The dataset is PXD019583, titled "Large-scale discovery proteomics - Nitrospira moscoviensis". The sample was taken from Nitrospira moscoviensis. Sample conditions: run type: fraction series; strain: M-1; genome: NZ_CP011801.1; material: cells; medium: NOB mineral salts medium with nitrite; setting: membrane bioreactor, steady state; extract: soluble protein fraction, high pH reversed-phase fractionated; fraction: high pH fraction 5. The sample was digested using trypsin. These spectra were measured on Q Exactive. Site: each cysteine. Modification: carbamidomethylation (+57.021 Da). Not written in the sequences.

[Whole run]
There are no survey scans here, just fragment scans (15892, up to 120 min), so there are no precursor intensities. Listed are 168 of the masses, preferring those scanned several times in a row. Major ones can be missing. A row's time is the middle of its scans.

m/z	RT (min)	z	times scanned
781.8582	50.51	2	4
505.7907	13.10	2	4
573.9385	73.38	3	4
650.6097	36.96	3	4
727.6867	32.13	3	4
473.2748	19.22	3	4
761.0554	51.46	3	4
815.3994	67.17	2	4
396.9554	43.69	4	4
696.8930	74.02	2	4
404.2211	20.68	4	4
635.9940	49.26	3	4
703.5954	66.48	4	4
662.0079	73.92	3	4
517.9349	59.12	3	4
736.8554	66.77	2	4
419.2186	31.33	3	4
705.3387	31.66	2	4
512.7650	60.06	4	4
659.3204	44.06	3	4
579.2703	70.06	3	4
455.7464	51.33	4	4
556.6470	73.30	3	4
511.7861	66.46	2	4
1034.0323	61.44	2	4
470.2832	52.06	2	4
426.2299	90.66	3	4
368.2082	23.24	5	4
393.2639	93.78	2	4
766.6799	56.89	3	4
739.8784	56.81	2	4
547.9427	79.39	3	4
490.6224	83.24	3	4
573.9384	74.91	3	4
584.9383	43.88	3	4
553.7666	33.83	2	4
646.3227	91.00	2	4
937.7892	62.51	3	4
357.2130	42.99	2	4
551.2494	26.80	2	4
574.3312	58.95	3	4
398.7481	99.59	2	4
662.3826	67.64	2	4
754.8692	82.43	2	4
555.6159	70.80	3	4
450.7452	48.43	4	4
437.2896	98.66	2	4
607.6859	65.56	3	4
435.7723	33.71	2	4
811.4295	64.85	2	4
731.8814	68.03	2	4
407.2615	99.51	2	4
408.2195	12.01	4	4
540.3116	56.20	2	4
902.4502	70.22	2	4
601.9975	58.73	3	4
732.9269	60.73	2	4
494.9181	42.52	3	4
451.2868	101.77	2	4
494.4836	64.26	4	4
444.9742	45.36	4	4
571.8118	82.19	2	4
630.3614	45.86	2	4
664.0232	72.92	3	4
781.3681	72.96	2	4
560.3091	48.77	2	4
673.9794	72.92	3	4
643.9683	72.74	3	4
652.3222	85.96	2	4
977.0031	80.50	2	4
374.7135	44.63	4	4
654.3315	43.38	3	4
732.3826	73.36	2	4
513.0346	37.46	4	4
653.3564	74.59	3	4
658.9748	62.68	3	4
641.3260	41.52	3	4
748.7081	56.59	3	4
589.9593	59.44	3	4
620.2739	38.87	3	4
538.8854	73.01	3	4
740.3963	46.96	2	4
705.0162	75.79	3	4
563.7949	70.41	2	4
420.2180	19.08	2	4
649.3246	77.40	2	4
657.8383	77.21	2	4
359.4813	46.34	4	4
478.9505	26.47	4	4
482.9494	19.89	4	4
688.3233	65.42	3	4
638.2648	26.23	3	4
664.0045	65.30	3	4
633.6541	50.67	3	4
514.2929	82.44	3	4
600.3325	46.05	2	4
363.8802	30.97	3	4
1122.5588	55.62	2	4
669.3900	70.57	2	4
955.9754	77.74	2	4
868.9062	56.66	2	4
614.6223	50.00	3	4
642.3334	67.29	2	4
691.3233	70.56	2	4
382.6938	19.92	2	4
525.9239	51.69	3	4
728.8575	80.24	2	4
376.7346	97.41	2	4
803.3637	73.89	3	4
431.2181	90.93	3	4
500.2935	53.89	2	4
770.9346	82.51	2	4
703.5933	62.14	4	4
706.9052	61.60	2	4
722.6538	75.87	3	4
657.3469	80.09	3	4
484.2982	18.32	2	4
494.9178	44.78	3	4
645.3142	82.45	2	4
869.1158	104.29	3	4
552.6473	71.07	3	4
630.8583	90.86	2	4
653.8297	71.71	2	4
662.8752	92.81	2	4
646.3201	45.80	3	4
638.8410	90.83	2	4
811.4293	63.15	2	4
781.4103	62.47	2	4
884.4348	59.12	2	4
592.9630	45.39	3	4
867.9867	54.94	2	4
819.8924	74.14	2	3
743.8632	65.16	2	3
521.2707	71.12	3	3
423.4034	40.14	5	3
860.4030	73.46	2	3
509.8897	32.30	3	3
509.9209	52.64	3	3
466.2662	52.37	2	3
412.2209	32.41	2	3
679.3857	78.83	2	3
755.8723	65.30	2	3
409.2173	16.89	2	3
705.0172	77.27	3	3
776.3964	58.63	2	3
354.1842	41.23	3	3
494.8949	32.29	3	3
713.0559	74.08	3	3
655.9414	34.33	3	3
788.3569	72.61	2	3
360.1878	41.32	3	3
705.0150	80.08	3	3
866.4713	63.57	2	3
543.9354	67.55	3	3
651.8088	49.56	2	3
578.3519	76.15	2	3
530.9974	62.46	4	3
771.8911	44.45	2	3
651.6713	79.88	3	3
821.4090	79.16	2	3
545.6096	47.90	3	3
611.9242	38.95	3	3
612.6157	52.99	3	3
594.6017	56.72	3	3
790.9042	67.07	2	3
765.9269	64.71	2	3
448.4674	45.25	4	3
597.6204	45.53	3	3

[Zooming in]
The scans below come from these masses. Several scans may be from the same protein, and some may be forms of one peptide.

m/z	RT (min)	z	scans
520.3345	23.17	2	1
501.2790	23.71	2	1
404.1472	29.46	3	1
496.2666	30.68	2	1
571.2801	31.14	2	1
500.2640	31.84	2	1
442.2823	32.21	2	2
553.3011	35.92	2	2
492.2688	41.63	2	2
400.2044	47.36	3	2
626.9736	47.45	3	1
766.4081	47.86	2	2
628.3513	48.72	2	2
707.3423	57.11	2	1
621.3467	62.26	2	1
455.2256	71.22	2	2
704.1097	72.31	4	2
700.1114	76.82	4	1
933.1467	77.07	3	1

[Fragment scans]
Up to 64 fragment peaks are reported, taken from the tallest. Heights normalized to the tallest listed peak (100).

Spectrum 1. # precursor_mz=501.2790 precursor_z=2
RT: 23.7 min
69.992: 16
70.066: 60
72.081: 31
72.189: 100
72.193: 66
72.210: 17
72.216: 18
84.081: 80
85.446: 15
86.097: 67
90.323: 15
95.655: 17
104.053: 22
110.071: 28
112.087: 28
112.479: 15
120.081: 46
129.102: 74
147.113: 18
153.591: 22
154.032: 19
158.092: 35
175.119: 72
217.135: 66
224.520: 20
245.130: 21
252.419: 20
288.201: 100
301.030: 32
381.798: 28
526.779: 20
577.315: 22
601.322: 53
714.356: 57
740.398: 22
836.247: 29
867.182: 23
Potential peptides:
  MLRPSELR (confidence 0.95)
From: Putative helicase (NITMOv2_3787, A0A0K2GGT4)
Ions assigned: 70.07 Imm-P | 86.10 Imm-L/I | 104.05 Imm-M | 112.09 Imm-R-NH3 | 158.09 y1-NH3 | 175.12 y1 | 217.14 a2 | 245.13 b2 | 288.20 y2 | 601.32 y5 | 714.36 b6 | 740.40 y6-NH3

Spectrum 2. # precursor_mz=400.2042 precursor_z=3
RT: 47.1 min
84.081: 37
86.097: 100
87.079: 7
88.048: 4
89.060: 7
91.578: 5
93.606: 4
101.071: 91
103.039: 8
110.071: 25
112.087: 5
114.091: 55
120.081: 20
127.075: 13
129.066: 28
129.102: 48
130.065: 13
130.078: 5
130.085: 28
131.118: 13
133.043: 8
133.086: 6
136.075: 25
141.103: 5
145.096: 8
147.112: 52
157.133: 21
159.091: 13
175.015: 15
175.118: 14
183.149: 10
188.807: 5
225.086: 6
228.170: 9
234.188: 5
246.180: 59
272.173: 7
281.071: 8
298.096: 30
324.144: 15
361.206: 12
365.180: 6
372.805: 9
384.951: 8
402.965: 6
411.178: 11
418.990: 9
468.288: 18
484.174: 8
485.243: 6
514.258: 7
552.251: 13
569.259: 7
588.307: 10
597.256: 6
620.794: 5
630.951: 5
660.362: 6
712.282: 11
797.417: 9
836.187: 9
Potential peptides:
  GALCHWIDVK (confidence 0.99)
From: Putative NiFe hydrogenase large subunit (NITMOv2_1640, A0A088NAA0)
Ions assigned: 84.08 Imm-K-NH3 | 86.10 Imm-L/I | 101.07 a2 | 110.07 Imm-H | 129.07 b2 | 129.10 y1-H2O | 130.09 y1-NH3 | 133.04 Imm-C(cam) | 147.11 y1 | 159.09 Imm-W | 228.17 y2-H2O | 246.18 y2 | 298.10 int. CH | 324.14 int. HW | 361.21 y3 | 411.18 int. LCH | 484.17 int. CHW | 552.25 int. HWID | 597.26 int. LCHW | 660.36 y5 | 797.42 y6

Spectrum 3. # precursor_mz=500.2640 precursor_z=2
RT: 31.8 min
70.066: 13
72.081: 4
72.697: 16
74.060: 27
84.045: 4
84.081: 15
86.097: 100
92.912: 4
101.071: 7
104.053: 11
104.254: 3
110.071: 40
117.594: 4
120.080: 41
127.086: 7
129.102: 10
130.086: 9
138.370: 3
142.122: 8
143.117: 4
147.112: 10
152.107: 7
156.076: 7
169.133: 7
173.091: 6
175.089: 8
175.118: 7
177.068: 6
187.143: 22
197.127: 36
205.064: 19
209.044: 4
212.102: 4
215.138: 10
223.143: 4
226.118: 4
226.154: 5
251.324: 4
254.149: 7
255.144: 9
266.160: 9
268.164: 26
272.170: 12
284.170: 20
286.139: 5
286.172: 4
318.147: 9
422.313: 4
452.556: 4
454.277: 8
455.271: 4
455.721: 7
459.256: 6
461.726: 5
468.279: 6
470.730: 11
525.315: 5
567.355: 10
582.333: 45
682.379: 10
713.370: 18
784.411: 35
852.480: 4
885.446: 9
Potential peptides:
  M[Oxidation]GLDIGLHK (confidence 0.99)
From: Putative NiFe hydrogenase large subunit (NITMOv2_1640, A0A088NAA0)
Ions assigned: 84.08 Imm-K-NH3 | 86.10 Imm-L/I | 104.05 Imm-M | 110.07 Imm-H | 129.10 y1-H2O | 130.09 y1-NH3 | 147.11 y1 | 177.07 a2 | 205.06 b2 | 254.15 b3-CH4SO | 266.16 y2-H2O | 284.17 y2 | 286.14 int. GLD | 318.15 b3 | 454.28 y4 | 567.36 y5 | 682.38 y6 | 852.48 y8
Another precursor seems to contribute: LTAMGGPVPR, 2+, precursor 499.77. Ions: 175.12 y1 | 215.14 b2 | 272.17 y2 | 525.32 y5 | 582.33 y6 | 713.37 y7 | 784.41 y8

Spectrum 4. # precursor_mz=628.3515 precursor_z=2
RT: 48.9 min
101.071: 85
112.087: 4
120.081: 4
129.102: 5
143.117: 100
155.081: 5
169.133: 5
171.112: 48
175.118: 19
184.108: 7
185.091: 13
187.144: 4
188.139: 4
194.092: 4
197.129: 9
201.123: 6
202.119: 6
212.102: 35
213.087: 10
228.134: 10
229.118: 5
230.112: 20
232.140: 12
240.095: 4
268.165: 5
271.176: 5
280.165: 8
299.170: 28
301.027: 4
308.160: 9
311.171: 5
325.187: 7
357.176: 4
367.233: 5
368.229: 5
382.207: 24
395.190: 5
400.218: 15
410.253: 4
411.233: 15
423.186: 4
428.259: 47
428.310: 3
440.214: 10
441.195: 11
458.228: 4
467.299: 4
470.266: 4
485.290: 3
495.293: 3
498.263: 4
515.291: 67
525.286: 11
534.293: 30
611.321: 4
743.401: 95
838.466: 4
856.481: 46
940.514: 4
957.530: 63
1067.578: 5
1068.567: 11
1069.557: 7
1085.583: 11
Potential peptides:
  AVQTLDISPVGR (confidence 0.99)
From: Putative NiFe hydrogenase large subunit (NITMOv2_1640, A0A088NAA0)
Ions assigned: 101.07 Imm-Q | 112.09 Imm-R-NH3 | 143.12 a2 | 169.13 int. PV-CO | 171.11 b2 | 175.12 y1 | 185.09 int. SP | 197.13 int. PV | 201.12 int. IS | 202.12 int. QT-CO | 212.10 int. QT-H2O | 228.13 int. VQ | 229.12 int. LD | 230.11 int. QT | 232.14 y2 | 271.18 a3 | 299.17 b3 | 382.21 b4-H2O | 400.22 b4 | 411.23 y4-NH3 | 428.26 y4 | 470.27 y9-H2O 2+ | 495.29 b5-H2O | 498.26 y5-NH3 | 515.29 y5 | 534.29 y10-H2O 2+ | 743.40 y7 | 838.47 y8-H2O | 856.48 y8 | 940.51 y9-NH3 | 957.53 y9 | 1067.58 y10-H2O | 1068.57 y10-NH3 | 1085.58 y10

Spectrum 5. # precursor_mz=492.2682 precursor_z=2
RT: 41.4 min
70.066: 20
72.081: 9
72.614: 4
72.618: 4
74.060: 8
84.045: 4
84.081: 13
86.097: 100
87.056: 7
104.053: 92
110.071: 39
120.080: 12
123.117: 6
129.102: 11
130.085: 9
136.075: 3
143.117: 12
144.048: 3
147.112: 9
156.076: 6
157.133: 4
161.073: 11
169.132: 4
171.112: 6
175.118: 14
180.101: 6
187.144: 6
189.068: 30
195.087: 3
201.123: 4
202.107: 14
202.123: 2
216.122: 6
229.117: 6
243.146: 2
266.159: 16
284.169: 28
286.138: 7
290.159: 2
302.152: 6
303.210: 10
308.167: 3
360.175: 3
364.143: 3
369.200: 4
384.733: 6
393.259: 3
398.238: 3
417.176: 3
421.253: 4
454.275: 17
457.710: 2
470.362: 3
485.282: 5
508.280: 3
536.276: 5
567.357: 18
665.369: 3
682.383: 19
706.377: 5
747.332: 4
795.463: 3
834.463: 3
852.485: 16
Against scan 3, this peptide measures about 15.99 Da lighter. The peaks in common include scan 3's y1, y2, y4, y5, y6 and y8. Moved by the same mass: that scan's b2 to 189.07, b3 to 302.15.
Potential peptides:
  MGLDIGLHK (confidence 0.99)
From: Putative NiFe hydrogenase large subunit (NITMOv2_1640, A0A088NAA0)
Ions assigned: 84.08 Imm-K-NH3 | 86.10 Imm-L/I | 104.05 Imm-M | 110.07 Imm-H | 129.10 y1-H2O | 130.09 y1-NH3 | 143.12 int. GL-CO | 147.11 y1 | 161.07 a2 | 171.11 int. GL | 189.07 b2 | 201.12 int. LD-CO | 229.12 int. LD | 266.16 y2-H2O | 284.17 y2 | 286.14 int. GLD | 302.15 b3 | 308.17 int. GLH | 398.24 y7 2+ | 417.18 b4 | 421.25 int. IGLH | 454.28 y4 | 567.36 y5 | 682.38 y6 | 795.46 y7 | 852.49 y8

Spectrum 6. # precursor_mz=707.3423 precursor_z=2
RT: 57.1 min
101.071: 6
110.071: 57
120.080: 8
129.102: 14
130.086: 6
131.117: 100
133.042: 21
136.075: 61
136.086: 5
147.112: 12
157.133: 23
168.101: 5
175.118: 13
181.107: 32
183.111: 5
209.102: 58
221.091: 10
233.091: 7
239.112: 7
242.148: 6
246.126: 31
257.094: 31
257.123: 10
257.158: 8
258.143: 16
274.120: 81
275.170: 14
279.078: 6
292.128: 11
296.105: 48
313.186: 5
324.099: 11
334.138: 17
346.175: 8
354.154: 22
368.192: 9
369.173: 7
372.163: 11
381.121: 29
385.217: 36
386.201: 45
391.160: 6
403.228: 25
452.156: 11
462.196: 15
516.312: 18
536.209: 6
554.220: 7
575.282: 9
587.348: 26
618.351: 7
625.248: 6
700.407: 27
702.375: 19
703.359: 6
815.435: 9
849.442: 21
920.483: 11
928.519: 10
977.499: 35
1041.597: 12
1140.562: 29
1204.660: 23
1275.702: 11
Potential peptides:
  ICYGAFDAIQQK (confidence 0.99)
From: Small ribosomal subunit protein uS7 (rpsG, A0A0K2G9L3)
Ions assigned: 101.07 Imm-Q | 120.08 Imm-F | 129.10 y1-H2O | 130.09 y1-NH3 | 133.04 Imm-C(cam) | 136.08 Imm-Y | 147.11 y1 | 246.13 a2 | 257.16 y2-H2O | 258.14 y2-NH3 | 274.12 b2 | 275.17 y2 | 292.13 int. YGA | 313.19 int. AIQ | 334.14 int. AFD | 381.12 int. CYG | 385.22 y3-H2O | 386.20 y3-NH3 | 391.16 int. GAFD | 403.23 y3 | 452.16 int. CYGA | 516.31 y4 | 587.35 y5 | 702.38 y6 | 849.44 y7 | 920.48 y8 | 977.50 y9 | 1140.56 y10

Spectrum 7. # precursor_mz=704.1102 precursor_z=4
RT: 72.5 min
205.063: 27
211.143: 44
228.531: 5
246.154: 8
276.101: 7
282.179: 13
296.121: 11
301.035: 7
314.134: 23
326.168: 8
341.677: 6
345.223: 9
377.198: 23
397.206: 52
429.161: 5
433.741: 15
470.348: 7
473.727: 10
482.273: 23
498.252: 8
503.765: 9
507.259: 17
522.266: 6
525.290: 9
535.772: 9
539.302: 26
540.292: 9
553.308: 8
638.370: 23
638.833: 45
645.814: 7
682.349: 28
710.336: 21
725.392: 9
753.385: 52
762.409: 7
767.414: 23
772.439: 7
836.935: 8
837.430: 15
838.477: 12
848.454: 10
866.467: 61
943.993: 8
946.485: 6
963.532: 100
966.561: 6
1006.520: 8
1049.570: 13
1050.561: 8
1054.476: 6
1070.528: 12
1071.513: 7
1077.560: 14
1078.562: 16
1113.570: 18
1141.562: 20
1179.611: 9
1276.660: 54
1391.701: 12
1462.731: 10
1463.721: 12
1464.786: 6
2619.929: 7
Potential peptides:
  RGPIEEALM[Oxidation]GAPIADPTDPVEVGHVAR (confidence 0.98)
From: Putative NiFe hydrogenase large subunit (NITMOv2_1640, A0A088NAA0)
Ions assigned: 205.06 int. M[Oxidation]G | 211.14 int. PI | 246.15 y2 | 276.10 int. M[Oxidation]GA | 282.18 int. API | 296.12 int. DPT-H2O | 314.13 int. DPT | 326.17 int. PVE | 341.68 b6 2+ | 345.22 y3 | 377.20 b7 2+ | 397.21 int. GPIE | 429.16 int. DPTD | 433.74 b8 2+ | 482.27 y9 2+ | 498.25 b9-H2O 2+ | 507.26 b9 2+ | 535.77 b10 2+ | 539.30 y5 | 553.31 b5 | 638.37 y6 | 638.83 y12 2+ | 682.35 b6 | 725.39 a7 | 753.39 b7 | 767.41 y7 | 836.94 y16 2+ | 837.43 y16 2+ iso1 | 838.48 a8 | 848.45 b8-H2O | 866.47 b8 | 963.53 y9 | 1070.53 b10 | 1077.56 b11-CH4SO | 1078.56 y10 | 1113.57 a11 | 1141.56 b11 | 1179.61 y11 | 1276.66 y12 | 1391.70 y13 | 1462.73 y14

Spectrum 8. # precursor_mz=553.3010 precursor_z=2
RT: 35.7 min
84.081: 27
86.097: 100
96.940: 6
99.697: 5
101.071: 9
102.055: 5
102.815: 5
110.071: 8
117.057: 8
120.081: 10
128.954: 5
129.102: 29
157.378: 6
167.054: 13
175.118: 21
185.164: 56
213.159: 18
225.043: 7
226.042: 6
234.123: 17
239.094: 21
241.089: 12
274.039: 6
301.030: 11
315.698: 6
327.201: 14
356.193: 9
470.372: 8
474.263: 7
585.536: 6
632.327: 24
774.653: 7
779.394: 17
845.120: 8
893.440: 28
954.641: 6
Potential peptides:
  IVNFSATPTR (confidence 0.90)
From: Putative helicase (NITMOv2_3787, A0A0K2GGT4)
Ions assigned: 86.10 Imm-L/I | 120.08 Imm-F | 175.12 y1 | 185.16 a2 | 213.16 b2 | 327.20 b3 | 356.19 y3-NH3 | 474.26 b4 | 632.33 y6 | 779.39 y7 | 893.44 y8

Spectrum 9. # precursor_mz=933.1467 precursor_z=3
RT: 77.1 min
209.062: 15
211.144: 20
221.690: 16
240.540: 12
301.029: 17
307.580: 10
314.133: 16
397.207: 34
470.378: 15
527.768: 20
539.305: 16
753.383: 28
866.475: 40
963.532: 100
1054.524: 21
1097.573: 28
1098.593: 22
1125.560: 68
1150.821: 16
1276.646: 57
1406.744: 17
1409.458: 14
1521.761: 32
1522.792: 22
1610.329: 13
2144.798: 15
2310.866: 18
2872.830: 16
Compared with scan 7, the neutral mass is about 15.99 Da lighter. Shared peaks include that scan's b7, b8, y5, y9 and y12. Shifted by that mass, divided by the ion's charge: scan 7's b10 to 1054.52, b10 2+ to 527.77, b11 to 1125.56.
Potential peptides:
  RGPIEEALMGAPIADPTDPVEVGHVAR (confidence 0.90)
From: Putative NiFe hydrogenase large subunit (NITMOv2_1640, A0A088NAA0)
Ions assigned: 211.14 int. PI | 314.13 int. DPT | 397.21 int. GPIE | 527.77 b10 2+ | 539.31 y5 | 753.38 b7 | 866.48 b8 | 963.53 y9 | 1054.52 b10 | 1097.57 a11 | 1125.56 b11 | 1276.65 y12 | 1406.74 b14 | 1521.76 b15

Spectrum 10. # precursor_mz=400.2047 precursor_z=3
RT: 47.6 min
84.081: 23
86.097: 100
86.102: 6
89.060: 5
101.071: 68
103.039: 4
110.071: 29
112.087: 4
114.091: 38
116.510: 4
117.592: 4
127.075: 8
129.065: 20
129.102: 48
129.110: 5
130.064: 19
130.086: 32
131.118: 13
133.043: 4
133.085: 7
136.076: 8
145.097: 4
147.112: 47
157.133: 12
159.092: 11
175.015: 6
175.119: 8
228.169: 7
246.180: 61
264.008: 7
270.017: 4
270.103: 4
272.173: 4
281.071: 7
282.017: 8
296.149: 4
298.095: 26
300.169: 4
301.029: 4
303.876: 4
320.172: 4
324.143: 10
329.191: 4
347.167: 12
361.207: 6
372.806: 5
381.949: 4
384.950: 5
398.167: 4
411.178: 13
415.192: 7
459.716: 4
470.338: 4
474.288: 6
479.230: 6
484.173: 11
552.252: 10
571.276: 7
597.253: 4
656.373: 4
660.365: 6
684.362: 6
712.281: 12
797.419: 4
Same precursor as scan 2 and at about the same time. Recurring here: that scan's b2, y1, y2, y3, y5 and y6.
Potential peptides:
  GALCHWIDVK (confidence 0.99)
From: Putative NiFe hydrogenase large subunit (NITMOv2_1640, A0A088NAA0)
Ions assigned: 84.08 Imm-K-NH3 | 86.10 Imm-L/I | 101.07 a2 | 110.07 Imm-H | 129.07 b2 | 129.10 y1-H2O | 130.09 y1-NH3 | 133.04 Imm-C(cam) | 147.11 y1 | 159.09 Imm-W | 228.17 y2-H2O | 246.18 y2 | 272.17 int. WI-CO | 296.15 int. HW-CO | 298.10 int. CH | 300.17 int. WI | 324.14 int. HW | 361.21 y3 | 411.18 int. LCH | 415.19 int. WID | 474.29 y4 | 479.23 y7 2+ | 484.17 int. CHW | 552.25 int. HWID | 597.25 int. LCHW | 660.37 y5 | 797.42 y6

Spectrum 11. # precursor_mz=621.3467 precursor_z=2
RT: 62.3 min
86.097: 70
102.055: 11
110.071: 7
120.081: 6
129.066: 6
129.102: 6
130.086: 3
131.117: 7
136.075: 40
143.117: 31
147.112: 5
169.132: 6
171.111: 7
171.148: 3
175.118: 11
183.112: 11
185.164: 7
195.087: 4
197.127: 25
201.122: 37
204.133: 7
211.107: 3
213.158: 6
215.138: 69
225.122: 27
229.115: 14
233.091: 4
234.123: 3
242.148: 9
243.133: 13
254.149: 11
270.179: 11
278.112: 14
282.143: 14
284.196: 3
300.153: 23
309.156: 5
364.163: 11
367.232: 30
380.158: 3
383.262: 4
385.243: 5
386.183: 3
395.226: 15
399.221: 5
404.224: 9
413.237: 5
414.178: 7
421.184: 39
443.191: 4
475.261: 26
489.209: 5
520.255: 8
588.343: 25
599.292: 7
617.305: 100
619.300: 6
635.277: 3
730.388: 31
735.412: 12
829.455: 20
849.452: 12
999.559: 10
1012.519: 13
Potential peptides:
  EIGIVLPVGCGK (confidence 0.99)
From: Putative helicase (NITMOv2_3787, A0A0K2GGT4)
Ions assigned: 86.10 Imm-L/I | 102.06 a1 | 129.10 y1-H2O | 130.09 y1-NH3 | 143.12 int. IG-CO | 147.11 y1 | 169.13 int. PV-CO | 171.11 int. IG | 185.16 int. IV-CO | 197.13 int. PV | 204.13 y2 | 213.16 int. IV | 215.14 a2 | 225.12 b2-H2O | 243.13 b2 | 254.15 int. PVG | 270.18 int. GIV | 282.14 b3-H2O | 284.20 int. IGI | 300.15 b3 | 309.16 y6 2+ | 364.16 y3 | 367.23 int. LPVG | 383.26 int. IGIV | 385.24 a4 | 395.23 b4-H2O | 413.24 b4 | 414.18 int. PVGC | 421.18 y4 | 520.26 y5 | 617.31 y6 | 730.39 y7 | 829.46 y8 | 999.56 y10
Another precursor seems to contribute: EVYNFLASAAR, 2+, precursor 620.82. Ions: 175.12 y1 | 229.12 b2 | 404.22 y4 | 475.26 y5 | 588.34 y6 | 735.41 y7 | 849.45 y8 | 1012.52 y9

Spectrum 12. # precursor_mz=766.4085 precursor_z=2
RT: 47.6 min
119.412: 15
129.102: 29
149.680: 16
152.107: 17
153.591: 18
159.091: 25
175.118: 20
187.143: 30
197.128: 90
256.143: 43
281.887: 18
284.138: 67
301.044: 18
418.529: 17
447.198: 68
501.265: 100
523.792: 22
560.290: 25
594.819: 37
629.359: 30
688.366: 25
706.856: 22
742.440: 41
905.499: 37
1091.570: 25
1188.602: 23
Potential peptides:
  LTEPWYIKPQEK (confidence 0.99)
From: Putative NiFe hydrogenase large subunit (NITMOv2_1640, A0A088NAA0)
Ions assigned: 129.10 y1-H2O | 159.09 Imm-W | 187.14 a2 | 197.13 b2-H2O | 256.14 int. PW-CO | 284.14 int. PW | 447.20 int. PWY | 501.27 y4 | 594.82 y9 2+ | 629.36 y5 | 742.44 y6 | 905.50 y7 | 1091.57 y8

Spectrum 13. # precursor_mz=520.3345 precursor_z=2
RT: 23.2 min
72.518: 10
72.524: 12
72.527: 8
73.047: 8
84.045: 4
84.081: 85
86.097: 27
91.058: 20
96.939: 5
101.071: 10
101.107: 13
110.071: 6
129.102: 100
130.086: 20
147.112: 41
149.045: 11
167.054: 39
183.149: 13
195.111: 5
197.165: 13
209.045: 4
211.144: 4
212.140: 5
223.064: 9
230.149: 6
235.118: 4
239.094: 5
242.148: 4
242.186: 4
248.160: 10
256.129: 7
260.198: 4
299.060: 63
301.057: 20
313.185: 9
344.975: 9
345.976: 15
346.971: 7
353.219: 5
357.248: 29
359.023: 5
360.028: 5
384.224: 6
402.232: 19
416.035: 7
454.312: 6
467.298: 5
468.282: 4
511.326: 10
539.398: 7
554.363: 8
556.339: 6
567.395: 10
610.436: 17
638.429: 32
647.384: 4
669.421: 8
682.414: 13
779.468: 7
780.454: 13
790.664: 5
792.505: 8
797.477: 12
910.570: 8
Potential peptides:
  RALIIAPGTK (confidence 0.90)
From: Putative helicase (NITMOv2_3787, A0A0K2GGT4)
Ions assigned: 84.08 Imm-K-NH3 | 86.10 Imm-L/I | 101.11 Imm-K | 129.10 y1-H2O | 130.09 y1-NH3 | 147.11 y1 | 230.15 y2-H2O | 248.16 y2 | 256.13 int. PGT | 384.22 y4-H2O | 402.23 y4 | 454.31 b4 | 511.33 parent-H2O 2+ | 539.40 a5 | 567.40 b5 | 610.44 a6 | 638.43 b6 | 682.41 y7-NH3 | 792.51 b8
Another precursor seems to contribute: KIQLAQPIK, 2+, precursor 519.84. Ions: 242.19 b2 | 260.20 y2 | 357.25 y3 | 554.36 b5 | 556.34 y5 | 779.47 b7 | 910.57 y8

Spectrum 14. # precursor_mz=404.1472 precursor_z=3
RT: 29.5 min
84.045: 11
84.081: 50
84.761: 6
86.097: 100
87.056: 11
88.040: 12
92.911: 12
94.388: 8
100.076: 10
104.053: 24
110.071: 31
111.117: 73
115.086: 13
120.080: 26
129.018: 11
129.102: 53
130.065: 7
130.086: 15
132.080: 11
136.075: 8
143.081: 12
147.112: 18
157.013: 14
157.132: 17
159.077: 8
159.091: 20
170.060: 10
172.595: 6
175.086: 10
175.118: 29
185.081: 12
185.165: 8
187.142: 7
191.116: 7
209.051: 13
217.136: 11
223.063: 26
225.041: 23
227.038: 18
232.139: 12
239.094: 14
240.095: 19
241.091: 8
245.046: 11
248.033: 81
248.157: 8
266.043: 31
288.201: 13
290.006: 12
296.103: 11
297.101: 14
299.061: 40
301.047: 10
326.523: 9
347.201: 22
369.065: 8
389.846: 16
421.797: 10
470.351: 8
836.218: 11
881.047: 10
Potential peptides: not identified

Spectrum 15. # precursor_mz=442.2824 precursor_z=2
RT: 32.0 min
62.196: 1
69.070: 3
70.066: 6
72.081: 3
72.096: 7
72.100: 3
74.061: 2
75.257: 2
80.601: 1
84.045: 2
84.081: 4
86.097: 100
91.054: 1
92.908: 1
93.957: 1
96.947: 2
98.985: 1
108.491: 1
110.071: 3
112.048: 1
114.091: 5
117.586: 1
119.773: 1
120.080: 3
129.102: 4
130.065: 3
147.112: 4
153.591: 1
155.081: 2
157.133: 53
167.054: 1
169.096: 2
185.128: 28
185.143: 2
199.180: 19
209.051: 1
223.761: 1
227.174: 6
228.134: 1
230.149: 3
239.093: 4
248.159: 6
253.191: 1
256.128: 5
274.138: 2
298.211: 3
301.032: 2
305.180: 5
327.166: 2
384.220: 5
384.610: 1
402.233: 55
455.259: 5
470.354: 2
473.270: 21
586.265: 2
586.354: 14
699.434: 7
Compared with scan 13, the neutral mass is about 156.10 Da lighter. Shared peaks include scan 13's y1, y2 and y4. Shifted by that mass: that scan's b4 to 298.21 (b3 here).
Potential peptides:
  ALIIAPGTK (confidence 0.99)
From: Putative helicase (NITMOv2_3787, A0A0K2GGT4)
Ions assigned: 70.07 Imm-P | 74.06 Imm-T | 84.08 Imm-K-NH3 | 86.10 Imm-L/I | 129.10 y1-H2O | 147.11 y1 | 155.08 int. PG | 157.13 a2 | 169.10 int. AP | 185.13 b2 | 199.18 int. LI-CO | 227.17 int. LI | 228.13 y5-H2O 2+ | 230.15 y2-H2O | 248.16 y2 | 256.13 int. PGT | 298.21 b3 | 305.18 y3 | 327.17 int. APGT | 384.22 y4-H2O | 402.23 y4 | 455.26 y5-H2O | 473.27 y5 | 586.35 y6 | 699.43 y7

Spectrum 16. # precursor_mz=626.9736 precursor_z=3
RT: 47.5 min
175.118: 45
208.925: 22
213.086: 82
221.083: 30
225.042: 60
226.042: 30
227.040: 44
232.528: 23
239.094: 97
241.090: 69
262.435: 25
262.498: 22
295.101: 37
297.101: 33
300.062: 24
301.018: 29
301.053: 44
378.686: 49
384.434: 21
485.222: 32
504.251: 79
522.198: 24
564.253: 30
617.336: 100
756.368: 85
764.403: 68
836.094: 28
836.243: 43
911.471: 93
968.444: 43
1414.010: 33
Potential peptides:
  RKDGSPDPDFFLNQSR (confidence 0.90)
From: 3-isopropylmalate dehydratase small subunit (leuD, A0A0K2GJQ3)
Ions assigned: 175.12 y1 | 378.69 b7 2+ | 504.25 y4 | 617.34 y5 | 756.37 b7 | 764.40 y6 | 911.47 y7 | 968.44 b9

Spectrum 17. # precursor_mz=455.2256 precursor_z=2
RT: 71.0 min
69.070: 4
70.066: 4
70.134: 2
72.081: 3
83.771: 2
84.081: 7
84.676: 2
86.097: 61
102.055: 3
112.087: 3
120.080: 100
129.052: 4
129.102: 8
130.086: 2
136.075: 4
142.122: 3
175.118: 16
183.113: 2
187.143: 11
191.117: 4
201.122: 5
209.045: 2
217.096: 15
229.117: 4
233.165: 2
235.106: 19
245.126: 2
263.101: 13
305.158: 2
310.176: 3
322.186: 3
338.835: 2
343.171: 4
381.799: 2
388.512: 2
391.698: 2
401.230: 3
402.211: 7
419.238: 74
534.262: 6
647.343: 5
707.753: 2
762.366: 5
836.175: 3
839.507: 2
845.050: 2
Potential peptides:
  FDIDPFR (confidence 0.99)
From: 3-isopropylmalate dehydratase small subunit (leuD, A0A0K2GJQ3)
Ions assigned: 70.07 Imm-P | 86.10 Imm-L/I | 112.09 Imm-R-NH3 | 120.08 Imm-F | 175.12 y1 | 201.12 int. DI-CO | 229.12 int. DI | 235.11 a2 | 245.13 int. PF | 263.10 b2 | 305.16 y2-NH3 | 322.19 y2 | 401.23 y3-H2O | 402.21 y3-NH3 | 419.24 y3 | 534.26 y4 | 647.34 y5

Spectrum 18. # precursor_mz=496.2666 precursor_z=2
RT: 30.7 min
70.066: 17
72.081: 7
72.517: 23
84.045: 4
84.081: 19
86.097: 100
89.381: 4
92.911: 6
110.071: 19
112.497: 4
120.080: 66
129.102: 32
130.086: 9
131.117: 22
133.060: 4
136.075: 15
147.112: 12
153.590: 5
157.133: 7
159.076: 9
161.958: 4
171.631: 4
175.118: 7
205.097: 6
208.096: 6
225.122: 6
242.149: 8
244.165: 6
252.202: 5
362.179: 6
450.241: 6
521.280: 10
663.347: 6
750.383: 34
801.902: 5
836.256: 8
Potential peptides:
  LQSAAAAFGR (confidence 0.99)
From: histidine kinase (NITMOv2_4036, A0A0K2GHJ7)
Ions assigned: 84.05 Imm-Q-NH3 | 86.10 Imm-L/I | 120.08 Imm-F | 159.08 int. SA | 175.12 y1 | 205.10 int. FG | 225.12 b2-NH3 | 242.15 b2 | 362.18 y3-NH3 | 450.24 y4 | 521.28 y5 | 663.35 y7 | 750.38 y8

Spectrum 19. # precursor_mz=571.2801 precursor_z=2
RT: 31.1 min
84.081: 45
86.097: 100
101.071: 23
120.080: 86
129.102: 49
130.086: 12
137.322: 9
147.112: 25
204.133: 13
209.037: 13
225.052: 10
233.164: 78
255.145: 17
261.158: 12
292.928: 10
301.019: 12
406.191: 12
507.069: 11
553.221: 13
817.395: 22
Potential peptides:
  FINTLM[Oxidation]SDGK (confidence 0.99)
From: Small ribosomal subunit protein uS7 (rpsG, A0A0K2G9L3)
Ions assigned: 84.08 Imm-K-NH3 | 86.10 Imm-L/I | 120.08 Imm-F | 129.10 y1-H2O | 130.09 y1-NH3 | 147.11 y1 | 204.13 y2 | 233.16 a2 | 261.16 b2 | 406.19 y4 | 553.22 y5 | 817.40 y8-CH4SO

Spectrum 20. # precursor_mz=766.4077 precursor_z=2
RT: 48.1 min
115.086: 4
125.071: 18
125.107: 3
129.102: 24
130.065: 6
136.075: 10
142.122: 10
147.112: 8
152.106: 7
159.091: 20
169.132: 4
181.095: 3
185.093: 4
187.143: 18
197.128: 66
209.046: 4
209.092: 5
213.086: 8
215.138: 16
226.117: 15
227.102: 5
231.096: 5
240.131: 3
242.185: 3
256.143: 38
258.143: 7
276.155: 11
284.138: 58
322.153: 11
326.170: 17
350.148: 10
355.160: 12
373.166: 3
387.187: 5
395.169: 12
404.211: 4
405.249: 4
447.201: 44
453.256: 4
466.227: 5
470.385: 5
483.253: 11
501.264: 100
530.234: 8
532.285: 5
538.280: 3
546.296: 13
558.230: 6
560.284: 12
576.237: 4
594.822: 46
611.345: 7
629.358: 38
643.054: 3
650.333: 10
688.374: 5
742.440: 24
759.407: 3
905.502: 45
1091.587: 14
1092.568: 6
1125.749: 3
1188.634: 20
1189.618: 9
Same precursor as scan 12 and at about the same time. Recurring here: scan 12's y4, y5, y6, y7, y8 and y9 2+.
Potential peptides:
  LTEPWYIKPQEK (confidence 0.99)
From: Putative NiFe hydrogenase large subunit (NITMOv2_1640, A0A088NAA0)
Ions assigned: 129.10 y1-H2O | 136.08 Imm-Y | 147.11 y1 | 159.09 Imm-W | 187.14 a2 | 197.13 b2-H2O | 209.09 int. EP-H2O | 213.09 int. TE-H2O | 215.14 b2 | 226.12 int. PQ | 227.10 int. EP | 231.10 int. TE | 242.19 int. IK | 256.14 int. PW-CO | 258.14 y2-H2O | 276.16 y2 | 284.14 int. PW | 322.15 int. WY-CO | 326.17 b3-H2O | 350.15 int. WY | 355.16 int. PQE | 387.19 y3-NH3 | 404.21 y3 | 405.25 int. YIK | 447.20 int. PWY | 453.26 y7 2+ | 483.25 y4-H2O | 501.26 y4 | 546.30 y8 2+ | 560.28 int. PWYI | 594.82 y9 2+ | 611.35 y5-H2O | 629.36 y5 | 650.33 y10-H2O 2+ | 688.37 int. PWYIK | 742.44 y6 | 905.50 y7 | 1091.59 y8 | 1188.63 y9

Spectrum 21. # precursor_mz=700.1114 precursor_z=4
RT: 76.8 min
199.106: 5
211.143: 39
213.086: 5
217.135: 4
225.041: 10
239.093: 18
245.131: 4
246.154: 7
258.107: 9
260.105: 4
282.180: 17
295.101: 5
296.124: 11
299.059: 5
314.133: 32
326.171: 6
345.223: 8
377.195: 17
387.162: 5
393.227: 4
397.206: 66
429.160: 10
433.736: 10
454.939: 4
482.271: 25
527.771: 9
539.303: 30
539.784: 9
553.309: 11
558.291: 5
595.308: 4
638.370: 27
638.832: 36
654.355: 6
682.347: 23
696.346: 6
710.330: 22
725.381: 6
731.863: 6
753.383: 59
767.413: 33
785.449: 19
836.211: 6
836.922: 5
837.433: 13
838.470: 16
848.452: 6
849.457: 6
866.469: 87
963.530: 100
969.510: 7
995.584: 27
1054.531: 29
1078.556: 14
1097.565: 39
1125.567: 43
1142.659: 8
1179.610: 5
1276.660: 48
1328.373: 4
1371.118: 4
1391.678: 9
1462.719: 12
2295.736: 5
Same neutral mass as scan 9, in a different charge state and at about the same time. Recurring here: scan 9's b7, b8, b10, b10 2+, b11, y5, y9 and y12.
Potential peptides:
  RGPIEEALMGAPIADPTDPVEVGHVAR (confidence 0.98)
From: Putative NiFe hydrogenase large subunit (NITMOv2_1640, A0A088NAA0)
Ions assigned: 199.11 int. PT | 211.14 int. PI | 213.09 int. DP | 217.14 int. LM-CO | 245.13 int. LM | 246.15 y2 | 260.11 int. MGA | 282.18 int. API | 296.12 int. DPT-H2O | 314.13 int. DPT | 326.17 int. PVE | 345.22 y3 | 377.20 b7 2+ | 397.21 int. GPIE | 429.16 int. DPTD | 433.74 b8 2+ | 482.27 y9 2+ | 527.77 b10 2+ | 539.30 y5 | 539.78 y10 2+ | 553.31 b5 | 558.29 y16 3+ | 595.31 int. PIADPT | 638.37 y6 | 638.83 y12 2+ | 654.36 a6 | 682.35 b6 | 696.35 y13 2+ | 731.86 y14 2+ | 753.38 b7 | 767.41 y7 | 836.92 y16 2+ | 838.47 a8 | 848.45 b8-H2O | 849.46 b8-H2O iso1 | 866.47 b8 | 963.53 y9 | 1054.53 b10 | 1078.56 y10 | 1097.57 a11 | 1125.57 b11 | 1179.61 y11 | 1276.66 y12 | 1391.68 y13 | 1462.72 y14

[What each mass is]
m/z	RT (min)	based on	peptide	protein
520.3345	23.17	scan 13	RALIIAPGTK	Putative helicase (A0A0K2GGT4)
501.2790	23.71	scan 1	MLRPSELR	Putative helicase (A0A0K2GGT4)
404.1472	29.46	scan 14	not assigned	-
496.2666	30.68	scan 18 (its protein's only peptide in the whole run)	LQSAAAAFGR	histidine kinase (A0A0K2GHJ7) (rests on one peptide)
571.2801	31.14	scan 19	FINTLM[Oxidation]SDGK	rpsG
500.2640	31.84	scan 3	M[Oxidation]GLDIGLHK	Putative NiFe hydrogenase large subunit (A0A088NAA0)
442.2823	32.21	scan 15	ALIIAPGTK	Putative helicase (A0A0K2GGT4)
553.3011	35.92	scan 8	IVNFSATPTR	Putative helicase (A0A0K2GGT4)
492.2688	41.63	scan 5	MGLDIGLHK	Putative NiFe hydrogenase large subunit (A0A088NAA0)
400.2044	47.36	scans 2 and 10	GALCHWIDVK	Putative NiFe hydrogenase large subunit (A0A088NAA0)
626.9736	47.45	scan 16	RKDGSPDPDFFLNQSR	leuD
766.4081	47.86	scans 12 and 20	LTEPWYIKPQEK	Putative NiFe hydrogenase large subunit (A0A088NAA0)
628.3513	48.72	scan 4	AVQTLDISPVGR	Putative NiFe hydrogenase large subunit (A0A088NAA0)
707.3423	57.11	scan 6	ICYGAFDAIQQK	rpsG
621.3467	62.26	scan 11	EIGIVLPVGCGK	Putative helicase (A0A0K2GGT4)
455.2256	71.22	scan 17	FDIDPFR	leuD
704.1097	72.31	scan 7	RGPIEEALM[Oxidation]GAPIADPTDPVEVGHVAR	Putative NiFe hydrogenase large subunit (A0A088NAA0)
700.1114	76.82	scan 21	RGPIEEALMGAPIADPTDPVEVGHVAR	Putative NiFe hydrogenase large subunit (A0A088NAA0)
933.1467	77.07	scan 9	RGPIEEALMGAPIADPTDPVEVGHVAR	Putative NiFe hydrogenase large subunit (A0A088NAA0)

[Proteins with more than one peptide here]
- Scans 1, 8, 11, 13 and 15: 5 peptides of Putative helicase (NITMOv2_3787, A0A0K2GGT4). These scans cover residues 38-49, 64-73, 176-185 and 217-224 of its 593 residues.
- Scans 2, 3, 4, 5, 7, 9, 10, 12, 20 and 21: 5 peptides of Putative NiFe hydrogenase large subunit (NITMOv2_1640, A0A088NAA0). These scans cover residues 2-13, 241-249, 419-430, 443-452 and 478-504 of its 531 residues.
- Scans 6 and 19: 2 peptides of Small ribosomal subunit protein uS7 (rpsG, A0A0K2G9L3). These scans cover residues 26-35 and 42-53 of its 156 residues.
- Scans 16 and 17: 2 peptides of 3-isopropylmalate dehydratase small subunit (leuD, A0A0K2GJQ3). These scans cover residues 49-64 and 159-165 of its 205 residues.